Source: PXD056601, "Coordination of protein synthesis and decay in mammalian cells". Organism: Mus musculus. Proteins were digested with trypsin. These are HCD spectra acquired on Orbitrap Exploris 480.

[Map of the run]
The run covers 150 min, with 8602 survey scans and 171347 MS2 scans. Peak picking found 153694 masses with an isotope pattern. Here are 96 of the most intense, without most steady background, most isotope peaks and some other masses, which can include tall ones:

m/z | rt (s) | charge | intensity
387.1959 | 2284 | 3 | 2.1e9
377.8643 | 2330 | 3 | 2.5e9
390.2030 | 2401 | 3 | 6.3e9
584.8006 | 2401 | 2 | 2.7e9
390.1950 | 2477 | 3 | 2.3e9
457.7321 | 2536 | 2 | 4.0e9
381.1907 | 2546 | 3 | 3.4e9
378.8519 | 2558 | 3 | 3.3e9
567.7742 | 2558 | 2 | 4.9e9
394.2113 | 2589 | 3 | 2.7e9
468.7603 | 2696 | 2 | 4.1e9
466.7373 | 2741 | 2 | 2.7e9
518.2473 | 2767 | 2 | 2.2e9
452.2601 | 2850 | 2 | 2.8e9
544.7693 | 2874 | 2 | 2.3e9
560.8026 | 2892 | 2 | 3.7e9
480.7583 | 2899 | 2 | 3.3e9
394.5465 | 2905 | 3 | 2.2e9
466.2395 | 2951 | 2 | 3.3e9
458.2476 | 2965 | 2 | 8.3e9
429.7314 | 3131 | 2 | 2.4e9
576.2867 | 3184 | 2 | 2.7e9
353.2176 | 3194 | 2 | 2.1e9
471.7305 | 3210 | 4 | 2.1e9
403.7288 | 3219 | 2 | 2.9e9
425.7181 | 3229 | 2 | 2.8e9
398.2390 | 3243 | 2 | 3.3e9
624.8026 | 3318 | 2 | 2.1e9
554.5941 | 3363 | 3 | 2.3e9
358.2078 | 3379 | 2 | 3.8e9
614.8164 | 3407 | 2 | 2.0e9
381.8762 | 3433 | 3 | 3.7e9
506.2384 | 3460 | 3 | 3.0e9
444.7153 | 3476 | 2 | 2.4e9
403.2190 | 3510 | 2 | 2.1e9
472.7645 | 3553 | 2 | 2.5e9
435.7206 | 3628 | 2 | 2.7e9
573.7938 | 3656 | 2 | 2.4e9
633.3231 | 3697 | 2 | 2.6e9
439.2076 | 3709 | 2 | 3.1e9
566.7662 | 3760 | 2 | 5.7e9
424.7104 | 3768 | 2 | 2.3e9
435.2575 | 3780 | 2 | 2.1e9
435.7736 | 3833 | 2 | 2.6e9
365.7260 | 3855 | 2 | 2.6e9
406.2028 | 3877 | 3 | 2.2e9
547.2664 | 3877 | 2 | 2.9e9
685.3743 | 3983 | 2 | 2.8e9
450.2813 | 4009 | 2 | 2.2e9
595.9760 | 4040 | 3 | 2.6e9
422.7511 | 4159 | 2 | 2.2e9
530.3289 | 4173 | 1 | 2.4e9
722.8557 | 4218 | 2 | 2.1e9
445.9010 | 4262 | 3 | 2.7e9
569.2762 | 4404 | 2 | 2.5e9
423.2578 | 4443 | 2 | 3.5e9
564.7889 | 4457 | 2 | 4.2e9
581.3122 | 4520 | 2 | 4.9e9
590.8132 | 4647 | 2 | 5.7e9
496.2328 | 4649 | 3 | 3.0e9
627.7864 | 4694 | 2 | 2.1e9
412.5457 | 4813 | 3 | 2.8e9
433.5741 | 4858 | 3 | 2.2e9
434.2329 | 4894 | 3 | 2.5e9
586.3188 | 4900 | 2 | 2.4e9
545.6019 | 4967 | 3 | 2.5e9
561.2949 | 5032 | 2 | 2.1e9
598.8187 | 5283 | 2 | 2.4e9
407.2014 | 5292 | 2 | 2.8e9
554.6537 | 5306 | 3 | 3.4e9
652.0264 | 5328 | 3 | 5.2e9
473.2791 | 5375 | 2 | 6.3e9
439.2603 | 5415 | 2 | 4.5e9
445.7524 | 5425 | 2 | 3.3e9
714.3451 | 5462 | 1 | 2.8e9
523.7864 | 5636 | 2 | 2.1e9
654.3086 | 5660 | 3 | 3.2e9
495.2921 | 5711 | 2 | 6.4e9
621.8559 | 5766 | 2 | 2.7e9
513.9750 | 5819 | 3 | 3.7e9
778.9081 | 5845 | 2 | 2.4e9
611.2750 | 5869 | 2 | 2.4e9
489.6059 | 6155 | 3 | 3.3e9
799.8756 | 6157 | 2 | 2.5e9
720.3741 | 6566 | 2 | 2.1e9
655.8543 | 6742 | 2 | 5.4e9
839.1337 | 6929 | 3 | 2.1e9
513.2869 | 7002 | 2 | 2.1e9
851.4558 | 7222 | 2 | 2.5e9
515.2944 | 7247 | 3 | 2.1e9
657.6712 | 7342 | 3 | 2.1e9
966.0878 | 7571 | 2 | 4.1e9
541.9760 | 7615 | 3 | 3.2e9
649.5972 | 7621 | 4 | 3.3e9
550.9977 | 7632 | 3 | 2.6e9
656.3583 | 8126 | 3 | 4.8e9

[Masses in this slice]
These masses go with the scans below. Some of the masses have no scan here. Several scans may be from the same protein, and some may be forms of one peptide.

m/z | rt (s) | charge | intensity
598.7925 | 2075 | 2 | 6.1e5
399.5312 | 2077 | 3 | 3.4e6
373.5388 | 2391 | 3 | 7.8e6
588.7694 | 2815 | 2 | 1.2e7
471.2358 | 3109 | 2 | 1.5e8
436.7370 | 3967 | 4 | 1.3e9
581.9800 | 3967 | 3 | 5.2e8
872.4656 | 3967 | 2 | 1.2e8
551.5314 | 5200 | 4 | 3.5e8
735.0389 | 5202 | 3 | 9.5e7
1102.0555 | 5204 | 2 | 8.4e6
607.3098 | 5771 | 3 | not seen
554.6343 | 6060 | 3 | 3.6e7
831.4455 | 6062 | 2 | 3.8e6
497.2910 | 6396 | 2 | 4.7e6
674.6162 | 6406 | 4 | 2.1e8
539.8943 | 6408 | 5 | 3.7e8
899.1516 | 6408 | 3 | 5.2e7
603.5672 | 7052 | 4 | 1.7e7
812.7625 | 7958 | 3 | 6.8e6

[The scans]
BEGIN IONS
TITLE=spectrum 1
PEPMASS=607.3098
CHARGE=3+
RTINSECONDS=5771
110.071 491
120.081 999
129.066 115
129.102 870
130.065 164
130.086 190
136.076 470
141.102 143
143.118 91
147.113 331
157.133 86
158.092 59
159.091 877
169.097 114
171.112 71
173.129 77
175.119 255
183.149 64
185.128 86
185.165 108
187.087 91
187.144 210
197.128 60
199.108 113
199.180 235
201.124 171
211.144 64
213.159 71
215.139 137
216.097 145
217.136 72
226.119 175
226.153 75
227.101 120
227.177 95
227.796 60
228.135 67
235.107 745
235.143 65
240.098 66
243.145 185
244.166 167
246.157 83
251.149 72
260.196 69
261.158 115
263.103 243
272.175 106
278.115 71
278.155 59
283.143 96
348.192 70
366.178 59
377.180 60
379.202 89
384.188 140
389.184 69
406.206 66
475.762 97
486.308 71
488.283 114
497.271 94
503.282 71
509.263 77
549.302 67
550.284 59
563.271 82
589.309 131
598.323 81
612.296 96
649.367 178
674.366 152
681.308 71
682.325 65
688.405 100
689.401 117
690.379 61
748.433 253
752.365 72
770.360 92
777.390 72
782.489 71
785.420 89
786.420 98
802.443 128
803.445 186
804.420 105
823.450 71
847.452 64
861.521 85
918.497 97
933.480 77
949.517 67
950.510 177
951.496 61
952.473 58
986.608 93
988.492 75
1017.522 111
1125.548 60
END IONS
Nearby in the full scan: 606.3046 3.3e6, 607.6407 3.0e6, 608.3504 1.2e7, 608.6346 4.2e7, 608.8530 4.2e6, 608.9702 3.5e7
Rank 1: no confident match

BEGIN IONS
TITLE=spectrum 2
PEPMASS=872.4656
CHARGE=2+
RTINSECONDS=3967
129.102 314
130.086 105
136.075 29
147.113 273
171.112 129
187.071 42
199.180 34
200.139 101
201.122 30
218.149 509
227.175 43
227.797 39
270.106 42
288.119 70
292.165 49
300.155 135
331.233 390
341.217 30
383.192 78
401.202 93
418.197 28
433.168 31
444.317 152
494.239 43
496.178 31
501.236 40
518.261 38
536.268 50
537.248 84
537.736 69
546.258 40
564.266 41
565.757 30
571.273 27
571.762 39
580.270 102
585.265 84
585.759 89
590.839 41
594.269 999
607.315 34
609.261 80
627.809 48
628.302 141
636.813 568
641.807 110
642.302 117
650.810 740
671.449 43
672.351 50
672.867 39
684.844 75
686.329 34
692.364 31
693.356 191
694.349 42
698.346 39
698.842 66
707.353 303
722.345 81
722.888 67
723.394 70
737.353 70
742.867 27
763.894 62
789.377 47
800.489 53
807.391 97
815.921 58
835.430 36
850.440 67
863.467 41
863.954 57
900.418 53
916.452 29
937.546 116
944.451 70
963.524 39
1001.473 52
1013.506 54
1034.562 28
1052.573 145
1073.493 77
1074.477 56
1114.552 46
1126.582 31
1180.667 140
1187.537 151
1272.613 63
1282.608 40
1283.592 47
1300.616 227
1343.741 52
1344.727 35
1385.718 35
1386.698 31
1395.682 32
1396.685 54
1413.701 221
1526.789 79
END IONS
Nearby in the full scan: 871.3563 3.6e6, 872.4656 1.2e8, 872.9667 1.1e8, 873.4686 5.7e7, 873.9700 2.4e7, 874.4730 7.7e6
Rank 1: LGETYKDHENIIIAK [very high, 99%]
Identified fragments: [(147.11, "y1"), (218.15, "y2"), (331.23, "y3"), (444.32, "y4"), (671.45, "y6"), (800.49, "y7"), (937.55, "y8"), (1052.57, "y9"), (1180.67, "y10"), (590.84, "y10²⁺"), (1343.74, "y11"), (722.89, "y12²⁺"), (815.92, "y14²⁺"), (171.11, "b2"), (300.16, "b3"), (401.20, "b4"), (564.27, "b5"), (692.36, "b6"), (807.39, "b7"), (944.45, "b8"), (1073.49, "b9"), (537.25, "b9²⁺"), (1187.54, "b10"), (594.27, "b10²⁺"), (1300.62, "b11"), (650.81, "b11²⁺"), (1413.70, "b12"), (707.35, "b12²⁺"), (1526.79, "b13"), (763.89, "b13²⁺"), (129.10, "y1-H2O"), (130.09, "y1-NH3"), (200.14, "y2-H2O"), (201.12, "y2-NH3"), (1034.56, "y9-H2O"), (383.19, "b4-H2O"), (546.26, "b5-H2O"), (789.38, "b7-H2O"), (585.27, "b10-H2O²⁺"), (585.76, "b10-NH3²⁺"), (1282.61, "b11-H2O"), (1283.59, "b11-NH3"), (641.81, "b11-H2O²⁺"), (642.30, "b11-NH3²⁺"), (1395.68, "b12-H2O"), (1396.69, "b12-NH3"), (698.35, "b12-H2O²⁺"), (698.84, "b12-NH3²⁺"), (536.27, "a5"), (916.45, "a8"), (1272.61, "a11"), (863.47, "precursor-H2O²⁺"), (863.95, "precursor-NH3²⁺"), (187.07, "internal GE"), (199.18, "internal II-CO"), (227.18, "internal II"), (270.11, "internal GET-H2O"), (288.12, "internal GET"), (292.17, "internal YK"), (341.22, "internal NII"), (494.24, "internal HENI"), (496.18, "internal DHEN"), (136.08, "Y immonium"), (723.39, "y12²⁺ 13C")]

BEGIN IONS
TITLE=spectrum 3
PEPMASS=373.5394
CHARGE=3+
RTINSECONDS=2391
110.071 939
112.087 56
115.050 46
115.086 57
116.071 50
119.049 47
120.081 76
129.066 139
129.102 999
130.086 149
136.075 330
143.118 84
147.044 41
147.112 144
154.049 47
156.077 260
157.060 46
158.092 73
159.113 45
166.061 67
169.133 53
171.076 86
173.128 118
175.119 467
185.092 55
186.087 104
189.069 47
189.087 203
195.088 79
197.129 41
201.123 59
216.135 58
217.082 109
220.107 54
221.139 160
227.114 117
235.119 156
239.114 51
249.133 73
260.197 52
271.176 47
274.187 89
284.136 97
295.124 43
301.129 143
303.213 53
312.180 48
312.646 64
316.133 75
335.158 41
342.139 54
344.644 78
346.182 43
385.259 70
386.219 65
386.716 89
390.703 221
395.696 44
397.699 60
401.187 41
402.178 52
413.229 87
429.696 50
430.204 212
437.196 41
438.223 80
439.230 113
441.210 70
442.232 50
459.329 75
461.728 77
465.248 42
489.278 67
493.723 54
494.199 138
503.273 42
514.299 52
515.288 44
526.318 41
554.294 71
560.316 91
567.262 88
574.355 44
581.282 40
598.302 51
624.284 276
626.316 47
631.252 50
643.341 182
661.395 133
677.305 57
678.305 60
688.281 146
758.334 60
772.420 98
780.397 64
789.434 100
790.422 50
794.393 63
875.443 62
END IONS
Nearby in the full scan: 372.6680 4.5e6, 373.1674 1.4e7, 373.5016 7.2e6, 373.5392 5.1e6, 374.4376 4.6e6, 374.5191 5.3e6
Rank 1: ISEQSDAKLK [high, 90%]
Identified fragments: [(147.11, "y1"), (260.20, "y2"), (459.33, "y4"), (574.36, "y5"), (661.40, "y6"), (201.12, "b2"), (129.10, "y1-H2O"), (130.09, "y1-NH3"), (772.42, "y7-NH3"), (386.22, "y7-H2O²⁺"), (386.72, "y7-NH3²⁺"), (173.13, "a2")]

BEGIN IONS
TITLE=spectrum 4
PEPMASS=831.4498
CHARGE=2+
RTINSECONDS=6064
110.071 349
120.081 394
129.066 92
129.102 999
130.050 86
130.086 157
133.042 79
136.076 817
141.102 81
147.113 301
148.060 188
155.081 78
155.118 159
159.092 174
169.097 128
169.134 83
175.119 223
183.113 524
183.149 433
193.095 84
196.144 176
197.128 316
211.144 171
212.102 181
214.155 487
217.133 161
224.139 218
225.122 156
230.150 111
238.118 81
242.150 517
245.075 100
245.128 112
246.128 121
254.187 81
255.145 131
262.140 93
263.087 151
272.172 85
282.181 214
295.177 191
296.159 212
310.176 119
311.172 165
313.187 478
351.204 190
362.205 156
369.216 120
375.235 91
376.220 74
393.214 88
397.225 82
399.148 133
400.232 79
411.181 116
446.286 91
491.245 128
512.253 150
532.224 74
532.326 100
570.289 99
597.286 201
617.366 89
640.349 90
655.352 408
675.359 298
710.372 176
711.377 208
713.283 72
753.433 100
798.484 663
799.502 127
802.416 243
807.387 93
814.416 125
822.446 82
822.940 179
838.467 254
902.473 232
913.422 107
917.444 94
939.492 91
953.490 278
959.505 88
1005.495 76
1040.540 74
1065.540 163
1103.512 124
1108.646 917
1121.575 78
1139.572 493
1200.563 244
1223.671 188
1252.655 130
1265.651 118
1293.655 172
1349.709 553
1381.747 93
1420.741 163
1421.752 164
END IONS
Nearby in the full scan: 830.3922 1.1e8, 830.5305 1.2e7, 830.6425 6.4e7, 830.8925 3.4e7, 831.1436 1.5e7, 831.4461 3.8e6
Rank 1: QLAPIWDKLGETYK [very high, 99%]
Identified fragments: [(147.11, "y1"), (310.18, "y2"), (597.29, "y5"), (710.37, "y6"), (838.47, "y7"), (953.49, "y8"), (1139.57, "y9"), (570.29, "y9²⁺"), (1252.66, "y10"), (1349.71, "y11"), (675.36, "y11²⁺"), (1420.74, "y12"), (242.15, "b2"), (313.19, "b3"), (129.10, "y1-H2O"), (130.09, "y1-NH3"), (224.14, "b2-H2O"), (225.12, "b2-NH3"), (295.18, "b3-H2O"), (296.16, "b3-NH3"), (393.21, "b4-NH3"), (214.16, "a2"), (822.45, "precursor-H2O²⁺"), (822.94, "precursor-NH3²⁺"), (282.18, "internal LAP"), (397.23, "internal PIW"), (512.25, "internal PIWD"), (640.35, "internal PIWDK"), (753.43, "internal PIWDKL"), (136.08, "Y immonium"), (159.09, "W immonium"), (1421.75, "y12 13C")]

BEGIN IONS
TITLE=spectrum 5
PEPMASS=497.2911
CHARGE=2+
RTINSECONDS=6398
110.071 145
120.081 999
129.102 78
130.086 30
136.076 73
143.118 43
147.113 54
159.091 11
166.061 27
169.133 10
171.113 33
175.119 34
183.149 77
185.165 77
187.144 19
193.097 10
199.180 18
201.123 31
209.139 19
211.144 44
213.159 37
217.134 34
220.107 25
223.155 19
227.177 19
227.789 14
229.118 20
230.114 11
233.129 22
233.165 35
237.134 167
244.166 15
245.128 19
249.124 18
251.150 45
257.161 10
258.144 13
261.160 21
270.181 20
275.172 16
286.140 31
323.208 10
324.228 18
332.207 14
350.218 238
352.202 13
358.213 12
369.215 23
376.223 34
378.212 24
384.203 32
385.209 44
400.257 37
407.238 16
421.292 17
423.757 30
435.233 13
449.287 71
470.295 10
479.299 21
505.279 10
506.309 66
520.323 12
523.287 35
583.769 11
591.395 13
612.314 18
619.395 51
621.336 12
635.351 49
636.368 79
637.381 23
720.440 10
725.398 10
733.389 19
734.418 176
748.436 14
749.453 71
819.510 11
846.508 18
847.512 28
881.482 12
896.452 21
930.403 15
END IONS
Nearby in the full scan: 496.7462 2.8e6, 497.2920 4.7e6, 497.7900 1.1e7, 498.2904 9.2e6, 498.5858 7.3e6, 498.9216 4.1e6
Rank 1: FPLLFTQK [very high, 99%]
Identified fragments: [(147.11, "y1"), (275.17, "y2"), (376.22, "y3"), (523.29, "y4"), (636.37, "y5"), (749.45, "y6"), (846.51, "y7"), (423.76, "y7²⁺"), (245.13, "b2"), (358.21, "b3"), (129.10, "y1-H2O"), (130.09, "y1-NH3"), (257.16, "y2-H2O"), (258.14, "y2-NH3"), (505.28, "y4-H2O"), (217.13, "a2"), (324.23, "internal PLL"), (120.08, "F immonium")]

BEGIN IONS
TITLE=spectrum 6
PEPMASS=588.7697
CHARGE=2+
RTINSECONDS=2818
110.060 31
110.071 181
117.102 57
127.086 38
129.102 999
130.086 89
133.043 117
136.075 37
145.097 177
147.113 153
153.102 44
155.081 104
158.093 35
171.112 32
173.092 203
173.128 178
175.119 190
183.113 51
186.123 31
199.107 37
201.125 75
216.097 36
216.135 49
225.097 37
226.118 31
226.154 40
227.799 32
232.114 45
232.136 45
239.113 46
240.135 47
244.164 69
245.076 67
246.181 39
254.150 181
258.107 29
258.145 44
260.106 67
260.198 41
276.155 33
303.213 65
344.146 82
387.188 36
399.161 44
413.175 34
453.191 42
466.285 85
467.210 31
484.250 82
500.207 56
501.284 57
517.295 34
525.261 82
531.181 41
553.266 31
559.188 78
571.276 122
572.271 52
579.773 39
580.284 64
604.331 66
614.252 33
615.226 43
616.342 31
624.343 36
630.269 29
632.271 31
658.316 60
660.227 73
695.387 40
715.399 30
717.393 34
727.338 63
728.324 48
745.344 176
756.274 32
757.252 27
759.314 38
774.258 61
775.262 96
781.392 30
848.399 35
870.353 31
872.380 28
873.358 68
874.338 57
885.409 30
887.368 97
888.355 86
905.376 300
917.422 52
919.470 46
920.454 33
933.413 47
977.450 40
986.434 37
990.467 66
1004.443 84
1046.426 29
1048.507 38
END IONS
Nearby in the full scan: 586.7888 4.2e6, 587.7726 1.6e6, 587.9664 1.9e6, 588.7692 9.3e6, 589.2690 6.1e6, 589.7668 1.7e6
Rank 1: ATVC(cam)SSSHTNI [very high, 99%]
Identified fragments: [(484.25, "y4"), (571.28, "y5"), (658.32, "y6"), (745.34, "y7"), (905.38, "y8"), (453.19, "y8²⁺"), (1004.44, "y9"), (173.09, "b2"), (553.27, "y5-H2O"), (727.34, "y7-H2O"), (728.32, "y7-NH3"), (887.37, "y8-H2O"), (888.36, "y8-NH3"), (986.43, "y9-H2O"), (155.08, "b2-H2O"), (254.15, "b3-H2O"), (145.10, "a2"), (244.16, "a3"), (399.16, "internal SSSH"), (413.18, "internal SSHT"), (110.07, "H immonium"), (133.04, "C(cam) immonium")]

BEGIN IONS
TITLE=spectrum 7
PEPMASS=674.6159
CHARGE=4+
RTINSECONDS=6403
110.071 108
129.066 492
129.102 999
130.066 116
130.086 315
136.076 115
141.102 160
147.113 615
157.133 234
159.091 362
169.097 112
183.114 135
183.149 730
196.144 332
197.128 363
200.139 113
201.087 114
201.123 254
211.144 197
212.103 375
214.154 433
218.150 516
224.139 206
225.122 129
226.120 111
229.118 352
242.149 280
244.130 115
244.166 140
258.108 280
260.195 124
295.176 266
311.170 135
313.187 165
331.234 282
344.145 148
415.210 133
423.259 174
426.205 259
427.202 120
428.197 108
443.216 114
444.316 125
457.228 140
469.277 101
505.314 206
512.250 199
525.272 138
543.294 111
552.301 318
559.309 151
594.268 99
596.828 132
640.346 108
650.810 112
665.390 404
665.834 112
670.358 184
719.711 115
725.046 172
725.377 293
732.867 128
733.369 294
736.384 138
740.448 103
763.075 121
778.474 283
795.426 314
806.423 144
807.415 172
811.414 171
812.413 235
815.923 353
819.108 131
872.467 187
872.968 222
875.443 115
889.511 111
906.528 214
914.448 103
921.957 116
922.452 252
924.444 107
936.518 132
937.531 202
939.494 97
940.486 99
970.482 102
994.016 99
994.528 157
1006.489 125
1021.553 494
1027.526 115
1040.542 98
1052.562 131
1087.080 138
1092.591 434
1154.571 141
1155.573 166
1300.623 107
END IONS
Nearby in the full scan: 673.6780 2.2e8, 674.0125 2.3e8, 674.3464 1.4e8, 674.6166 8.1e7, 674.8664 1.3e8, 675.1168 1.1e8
Compared with scan 2, this peptide measures about 951.52 Da heavier. The peaks in common include scan 2's y1, y2, y3, y4, y9 and y14²⁺.
Rank 1: QLAPIWDKLGETYKDHENIIIAK [very high, 99%]
Identified fragments: [(147.11, "y1"), (218.15, "y2"), (331.23, "y3"), (444.32, "y4"), (469.28, "y8²⁺"), (1052.56, "y9"), (525.27, "y13³⁺"), (815.92, "y14²⁺"), (872.47, "y15²⁺"), (936.52, "y16²⁺"), (994.02, "y17²⁺"), (1087.08, "y18²⁺"), (725.05, "y18³⁺"), (242.15, "b2"), (313.19, "b3"), (129.10, "y1-H2O"), (130.09, "y1-NH3"), (200.14, "y2-H2O"), (201.12, "y2-NH3"), (224.14, "b2-H2O"), (225.12, "b2-NH3"), (295.18, "b3-H2O"), (505.31, "b5-H2O"), (806.42, "b7-H2O"), (214.15, "a2"), (670.36, "precursor-NH3⁴⁺"), (512.25, "internal PIWD"), (543.29, "internal IWDK"), (640.35, "internal PIWDK"), (110.07, "H immonium"), (136.08, "Y immonium"), (159.09, "W immonium"), (725.38, "y18³⁺ 13C"), (872.97, "y15²⁺ 13C")]
Further peaks fit a co-eluting peptide: GAEADQIIEYLK [z=2] - b2 129.07, b3 258.11, y2 260.20, y3 423.26, y4 552.30, y5 665.39, y6 778.47, y7 906.53, y8 1021.55, y9 1092.59

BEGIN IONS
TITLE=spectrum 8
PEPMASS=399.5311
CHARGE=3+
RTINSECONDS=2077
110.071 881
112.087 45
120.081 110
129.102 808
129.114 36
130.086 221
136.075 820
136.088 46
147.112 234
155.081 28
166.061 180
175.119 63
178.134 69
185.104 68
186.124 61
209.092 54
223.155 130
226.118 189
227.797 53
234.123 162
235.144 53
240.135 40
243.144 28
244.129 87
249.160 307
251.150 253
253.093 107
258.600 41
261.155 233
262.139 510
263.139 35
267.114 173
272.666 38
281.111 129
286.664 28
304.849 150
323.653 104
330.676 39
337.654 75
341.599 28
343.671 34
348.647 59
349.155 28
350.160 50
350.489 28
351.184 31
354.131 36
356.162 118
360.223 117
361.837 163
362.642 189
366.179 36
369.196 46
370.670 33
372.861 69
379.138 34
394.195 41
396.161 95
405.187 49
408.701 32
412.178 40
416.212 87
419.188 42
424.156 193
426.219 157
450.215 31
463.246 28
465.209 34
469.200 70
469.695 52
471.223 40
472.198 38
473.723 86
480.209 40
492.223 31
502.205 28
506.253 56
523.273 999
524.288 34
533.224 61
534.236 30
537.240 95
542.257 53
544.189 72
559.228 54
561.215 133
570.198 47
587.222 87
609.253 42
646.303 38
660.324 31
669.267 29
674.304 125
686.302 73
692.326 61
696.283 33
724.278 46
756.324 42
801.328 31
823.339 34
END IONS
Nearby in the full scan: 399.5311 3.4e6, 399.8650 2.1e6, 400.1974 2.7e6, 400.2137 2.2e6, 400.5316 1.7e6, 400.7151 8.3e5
Rank 1: LHDGNHYVNK [very high, 99%]
Identified fragments: [(147.11, "y1"), (261.16, "y2"), (360.22, "y3"), (330.68, "y5²⁺"), (416.21, "y7²⁺"), (473.72, "y8²⁺"), (542.26, "y9²⁺"), (361.84, "y9³⁺"), (251.15, "b2"), (366.18, "b3"), (537.24, "b5"), (674.30, "b6"), (337.65, "b6²⁺"), (419.19, "b7²⁺"), (129.10, "y1-H2O"), (130.09, "y1-NH3"), (243.14, "y2-H2O"), (244.13, "y2-NH3"), (506.25, "y4-NH3"), (465.21, "y8-NH3²⁺"), (405.19, "b4-H2O"), (223.16, "a2"), (646.30, "a6"), (424.16, "internal HDGN"), (110.07, "H immonium"), (136.08, "Y immonium")]

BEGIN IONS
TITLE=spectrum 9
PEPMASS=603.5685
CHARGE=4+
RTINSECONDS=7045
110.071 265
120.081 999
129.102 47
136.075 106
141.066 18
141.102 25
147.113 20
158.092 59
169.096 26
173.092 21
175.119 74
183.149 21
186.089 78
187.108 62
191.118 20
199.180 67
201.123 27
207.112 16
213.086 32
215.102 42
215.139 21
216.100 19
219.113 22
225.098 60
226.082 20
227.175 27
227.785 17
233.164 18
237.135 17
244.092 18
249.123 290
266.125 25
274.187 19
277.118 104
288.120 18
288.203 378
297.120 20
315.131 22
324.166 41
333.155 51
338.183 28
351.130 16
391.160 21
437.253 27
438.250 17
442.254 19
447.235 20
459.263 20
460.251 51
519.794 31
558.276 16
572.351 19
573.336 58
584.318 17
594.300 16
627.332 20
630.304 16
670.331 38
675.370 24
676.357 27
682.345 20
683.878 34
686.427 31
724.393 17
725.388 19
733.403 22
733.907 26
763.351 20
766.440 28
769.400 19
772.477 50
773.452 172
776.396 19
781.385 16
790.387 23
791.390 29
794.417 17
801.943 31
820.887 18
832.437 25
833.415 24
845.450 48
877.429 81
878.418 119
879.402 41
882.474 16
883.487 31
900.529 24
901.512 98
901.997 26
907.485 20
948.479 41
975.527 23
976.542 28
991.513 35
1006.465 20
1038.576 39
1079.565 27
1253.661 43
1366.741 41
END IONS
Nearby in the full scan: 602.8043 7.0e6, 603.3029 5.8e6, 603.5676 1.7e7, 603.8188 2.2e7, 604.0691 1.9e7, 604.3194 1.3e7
Rank 1: FENAFLSHVISQHQSLLGN(deam)IR [very high, 99%]
Identified fragments: [(175.12, "y1"), (288.20, "y2"), (460.25, "y4"), (573.34, "y5"), (686.43, "y6"), (773.45, "y7"), (901.51, "y8"), (1038.58, "y9"), (519.79, "y9²⁺"), (1253.66, "y11"), (627.33, "y11²⁺"), (1366.74, "y12"), (683.88, "y12²⁺"), (733.40, "y13²⁺"), (801.94, "y14²⁺"), (845.45, "y15²⁺"), (902.00, "y16²⁺"), (975.53, "y17²⁺"), (277.12, "b2"), (391.16, "b3"), (158.09, "y1-NH3"), (442.25, "y8-H2O²⁺"), (675.37, "y12-NH3²⁺"), (249.12, "a2"), (186.09, "internal NA"), (191.12, "internal AF-CO"), (199.18, "internal LL-CO"), (201.12, "internal LS"), (219.11, "internal AF"), (225.10, "internal SH"), (226.08, "internal EN-H2O"), (227.18, "internal LL"), (237.14, "internal HV"), (244.09, "internal EN"), (266.13, "internal QH"), (297.12, "internal ENA-H2O"), (315.13, "internal ENA"), (324.17, "internal SHV"), (333.16, "internal NAF"), (338.18, "internal LSH"), (437.25, "internal LSHV"), (110.07, "H immonium"), (120.08, "F immonium"), (733.91, "y13²⁺ 13C")]

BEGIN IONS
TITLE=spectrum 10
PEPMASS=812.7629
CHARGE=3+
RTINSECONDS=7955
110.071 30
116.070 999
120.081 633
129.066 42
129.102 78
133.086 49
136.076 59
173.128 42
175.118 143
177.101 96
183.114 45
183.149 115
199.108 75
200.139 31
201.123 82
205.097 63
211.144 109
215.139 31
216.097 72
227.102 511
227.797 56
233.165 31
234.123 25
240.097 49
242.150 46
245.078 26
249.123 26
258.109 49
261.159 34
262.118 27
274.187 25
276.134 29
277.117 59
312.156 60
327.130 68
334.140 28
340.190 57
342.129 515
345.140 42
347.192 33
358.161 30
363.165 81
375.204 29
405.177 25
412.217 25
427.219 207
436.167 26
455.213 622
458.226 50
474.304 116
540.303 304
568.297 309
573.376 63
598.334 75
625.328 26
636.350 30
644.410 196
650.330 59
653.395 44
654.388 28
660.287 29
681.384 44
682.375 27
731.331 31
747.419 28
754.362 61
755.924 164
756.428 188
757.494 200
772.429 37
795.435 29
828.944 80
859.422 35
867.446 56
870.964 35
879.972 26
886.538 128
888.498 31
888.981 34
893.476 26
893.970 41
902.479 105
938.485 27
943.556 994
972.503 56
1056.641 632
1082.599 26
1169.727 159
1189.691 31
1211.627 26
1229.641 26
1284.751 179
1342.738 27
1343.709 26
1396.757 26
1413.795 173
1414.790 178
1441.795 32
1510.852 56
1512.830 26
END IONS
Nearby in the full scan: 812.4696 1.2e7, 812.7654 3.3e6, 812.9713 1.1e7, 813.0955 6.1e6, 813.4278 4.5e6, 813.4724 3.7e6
Rank 1: ISEQSDAKLKEIVTNFLAGFEP [very high, 99%]
Identified fragments: [(116.07, "y1"), (201.12, "b2"), (458.23, "b4"), (660.29, "b6"), (731.33, "b7"), (859.42, "b8"), (972.50, "b9"), (1229.64, "b11"), (1342.74, "b12"), (1441.80, "b13"), (828.94, "b15²⁺"), (902.48, "b16²⁺"), (227.10, "y2-H2O"), (183.11, "b2-H2O"), (312.16, "b3-H2O"), (1082.60, "b10-H2O"), (1211.63, "b11-H2O"), (893.48, "b16-H2O²⁺"), (893.97, "b16-NH3²⁺"), (173.13, "a2"), (242.15, "internal LAG"), (276.13, "internal AGF"), (327.13, "internal SEQ-H2O"), (334.14, "internal GFE"), (345.14, "internal SEQ"), (363.17, "internal TNF"), (375.20, "internal NFL"), (405.18, "internal AGFE"), (120.08, "F immonium")]
Further peaks fit a co-eluting peptide: IPEDILGEIAVSIVR [z=2] - y1 175.12, b2 211.14, y2 274.19, b3 340.19, b4 455.21, y4 474.30, b5 568.30, y5 573.38, y6 644.41, b6 681.38, y7 757.49, b8 867.45, y8 886.54, y9 943.56, y10 1056.64, y11 1169.73, y12 1284.75, y13 1413.80, y14 1510.85

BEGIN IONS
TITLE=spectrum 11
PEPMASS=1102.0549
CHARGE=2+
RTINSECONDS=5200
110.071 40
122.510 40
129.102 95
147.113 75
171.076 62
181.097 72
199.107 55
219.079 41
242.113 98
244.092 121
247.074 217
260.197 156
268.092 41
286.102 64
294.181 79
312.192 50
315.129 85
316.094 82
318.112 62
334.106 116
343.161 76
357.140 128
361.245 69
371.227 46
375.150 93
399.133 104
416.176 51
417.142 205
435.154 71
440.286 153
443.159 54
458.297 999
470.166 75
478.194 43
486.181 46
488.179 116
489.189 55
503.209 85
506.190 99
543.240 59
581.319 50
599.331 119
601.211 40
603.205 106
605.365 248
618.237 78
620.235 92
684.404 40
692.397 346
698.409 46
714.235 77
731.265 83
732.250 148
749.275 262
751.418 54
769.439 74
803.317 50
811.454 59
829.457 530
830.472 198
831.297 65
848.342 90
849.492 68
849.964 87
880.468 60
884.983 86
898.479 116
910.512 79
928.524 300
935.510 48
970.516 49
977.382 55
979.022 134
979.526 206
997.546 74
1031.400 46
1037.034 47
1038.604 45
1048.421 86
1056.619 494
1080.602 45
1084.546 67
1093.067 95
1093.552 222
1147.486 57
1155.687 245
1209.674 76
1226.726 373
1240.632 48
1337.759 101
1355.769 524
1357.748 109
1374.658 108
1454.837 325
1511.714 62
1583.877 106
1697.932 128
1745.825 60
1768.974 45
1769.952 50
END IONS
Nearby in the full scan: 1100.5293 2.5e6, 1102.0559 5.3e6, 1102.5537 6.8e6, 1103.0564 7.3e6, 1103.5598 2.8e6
Rank 1: MDSTANEVEAVKVHSFPTLK [very high, 99%]
Identified fragments: [(147.11, "y1"), (260.20, "y2"), (361.25, "y3"), (458.30, "y4"), (605.37, "y5"), (692.40, "y6"), (829.46, "y7"), (928.52, "y8"), (1056.62, "y9"), (1155.69, "y10"), (1226.73, "y11"), (1355.77, "y12"), (1454.84, "y13"), (1583.88, "y14"), (1697.93, "y15"), (884.98, "y16²⁺"), (935.51, "y17²⁺"), (979.02, "y18²⁺"), (247.07, "b2"), (334.11, "b3"), (435.15, "b4"), (506.19, "b5"), (620.24, "b6"), (749.28, "b7"), (848.34, "b8"), (977.38, "b9"), (1048.42, "b10"), (1147.49, "b11"), (1374.66, "b13"), (1511.71, "b14"), (1745.83, "b16"), (129.10, "y1-H2O"), (440.29, "y4-H2O"), (910.51, "y8-H2O"), (1038.60, "y9-H2O"), (1337.76, "y12-H2O"), (970.52, "y18-NH3²⁺"), (316.09, "b3-H2O"), (417.14, "b4-H2O"), (488.18, "b5-H2O"), (603.21, "b6-NH3"), (731.27, "b7-H2O"), (732.25, "b7-NH3"), (1031.40, "b10-NH3"), (219.08, "a2"), (478.19, "a5"), (1093.55, "precursor-NH3²⁺"), (181.10, "internal PT-H2O"), (199.11, "internal PT"), (244.09, "internal NE"), (294.18, "internal PTL-H2O"), (312.19, "internal PTL"), (315.13, "internal ANE"), (343.16, "internal NEV"), (375.15, "internal DSTA"), (416.18, "internal TANE"), (110.07, "H immonium"), (979.53, "y18²⁺ 13C")]

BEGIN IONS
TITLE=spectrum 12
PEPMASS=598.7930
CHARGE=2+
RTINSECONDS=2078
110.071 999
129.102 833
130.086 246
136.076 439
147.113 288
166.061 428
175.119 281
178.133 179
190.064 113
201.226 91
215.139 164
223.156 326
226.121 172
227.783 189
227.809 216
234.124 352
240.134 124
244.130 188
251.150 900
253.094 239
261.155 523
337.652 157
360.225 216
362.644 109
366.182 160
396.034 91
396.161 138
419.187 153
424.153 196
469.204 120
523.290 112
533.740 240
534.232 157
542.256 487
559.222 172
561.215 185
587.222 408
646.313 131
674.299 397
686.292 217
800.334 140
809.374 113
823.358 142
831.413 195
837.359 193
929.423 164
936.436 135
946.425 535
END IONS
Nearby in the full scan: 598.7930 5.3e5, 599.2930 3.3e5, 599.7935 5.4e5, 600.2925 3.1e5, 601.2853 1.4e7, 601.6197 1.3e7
The same neutral mass as scan 8, in a different charge state and at about the same time. Recurring here: that scan's b3, b6, b6²⁺, b7²⁺, y1, y2, y3 and y9²⁺.
Rank 1: LHDGNHYVNK [very high, 99%]
Identified fragments: [(147.11, "y1"), (261.16, "y2"), (360.23, "y3"), (523.29, "y4"), (831.41, "y7"), (946.43, "y8"), (542.26, "y9²⁺"), (251.15, "b2"), (366.18, "b3"), (674.30, "b6"), (337.65, "b6²⁺"), (837.36, "b7"), (419.19, "b7²⁺"), (936.44, "b8"), (129.10, "y1-H2O"), (130.09, "y1-NH3"), (244.13, "y2-NH3"), (929.42, "y8-NH3"), (533.74, "y9-NH3²⁺"), (223.16, "a2"), (809.37, "a7"), (253.09, "internal HD"), (110.07, "H immonium"), (136.08, "Y immonium")]

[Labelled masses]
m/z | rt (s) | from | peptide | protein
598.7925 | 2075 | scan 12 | LHDGNHYVNK | Eif2ak3
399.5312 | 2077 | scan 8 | LHDGNHYVNK | Eif2ak3
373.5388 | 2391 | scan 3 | ISEQSDAKLK | Atp5f1a
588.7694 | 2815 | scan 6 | ATVC(cam)SSSHTNI | Mageb18
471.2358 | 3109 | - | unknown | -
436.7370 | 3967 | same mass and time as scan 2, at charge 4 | LGETYKDHENIIIAK | P4hb
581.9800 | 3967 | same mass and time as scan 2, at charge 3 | LGETYKDHENIIIAK | P4hb
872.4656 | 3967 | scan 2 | LGETYKDHENIIIAK | P4hb
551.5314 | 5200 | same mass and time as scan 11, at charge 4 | MDSTANEVEAVKVHSFPTLK | P4hb
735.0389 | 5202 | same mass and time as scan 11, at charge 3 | MDSTANEVEAVKVHSFPTLK | P4hb
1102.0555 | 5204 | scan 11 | MDSTANEVEAVKVHSFPTLK | P4hb
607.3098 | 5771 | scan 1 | unknown | -
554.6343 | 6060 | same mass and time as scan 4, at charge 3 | QLAPIWDKLGETYK | P4hb
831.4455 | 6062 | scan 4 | QLAPIWDKLGETYK | P4hb
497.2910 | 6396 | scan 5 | FPLLFTQK | Eif2ak3
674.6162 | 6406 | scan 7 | QLAPIWDKLGETYKDHENIIIAK | P4hb
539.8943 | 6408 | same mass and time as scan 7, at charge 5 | QLAPIWDKLGETYKDHENIIIAK | P4hb
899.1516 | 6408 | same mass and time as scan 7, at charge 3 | QLAPIWDKLGETYKDHENIIIAK | P4hb
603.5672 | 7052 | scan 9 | FENAFLSHVISQHQSLLGN(deam)IR | Atp5f1a
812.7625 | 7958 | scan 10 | ISEQSDAKLKEIVTNFLAGFEP | Atp5f1a

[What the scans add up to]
- Scans 2, 4, 7 and 11: 4 peptides of Protein disulfide-isomerase (P4hb, P09103). These scans cover residues 404-446 of its 509 residues.
- Scans 3, 9 and 10: 3 peptides of ATP synthase F(1) complex subunit alpha, mitochondrial (Atp5f1a, Q03265). These scans cover residues 507-527 and 532-553 of its 553 residues.
- Scans 5, 8 and 12: 2 peptides of Eukaryotic translation initiation factor 2-alpha kinase 3 (Eif2ak3, Q9Z2B5). These scans cover residues 824-833 and 1037-1044 of its 1114 residues.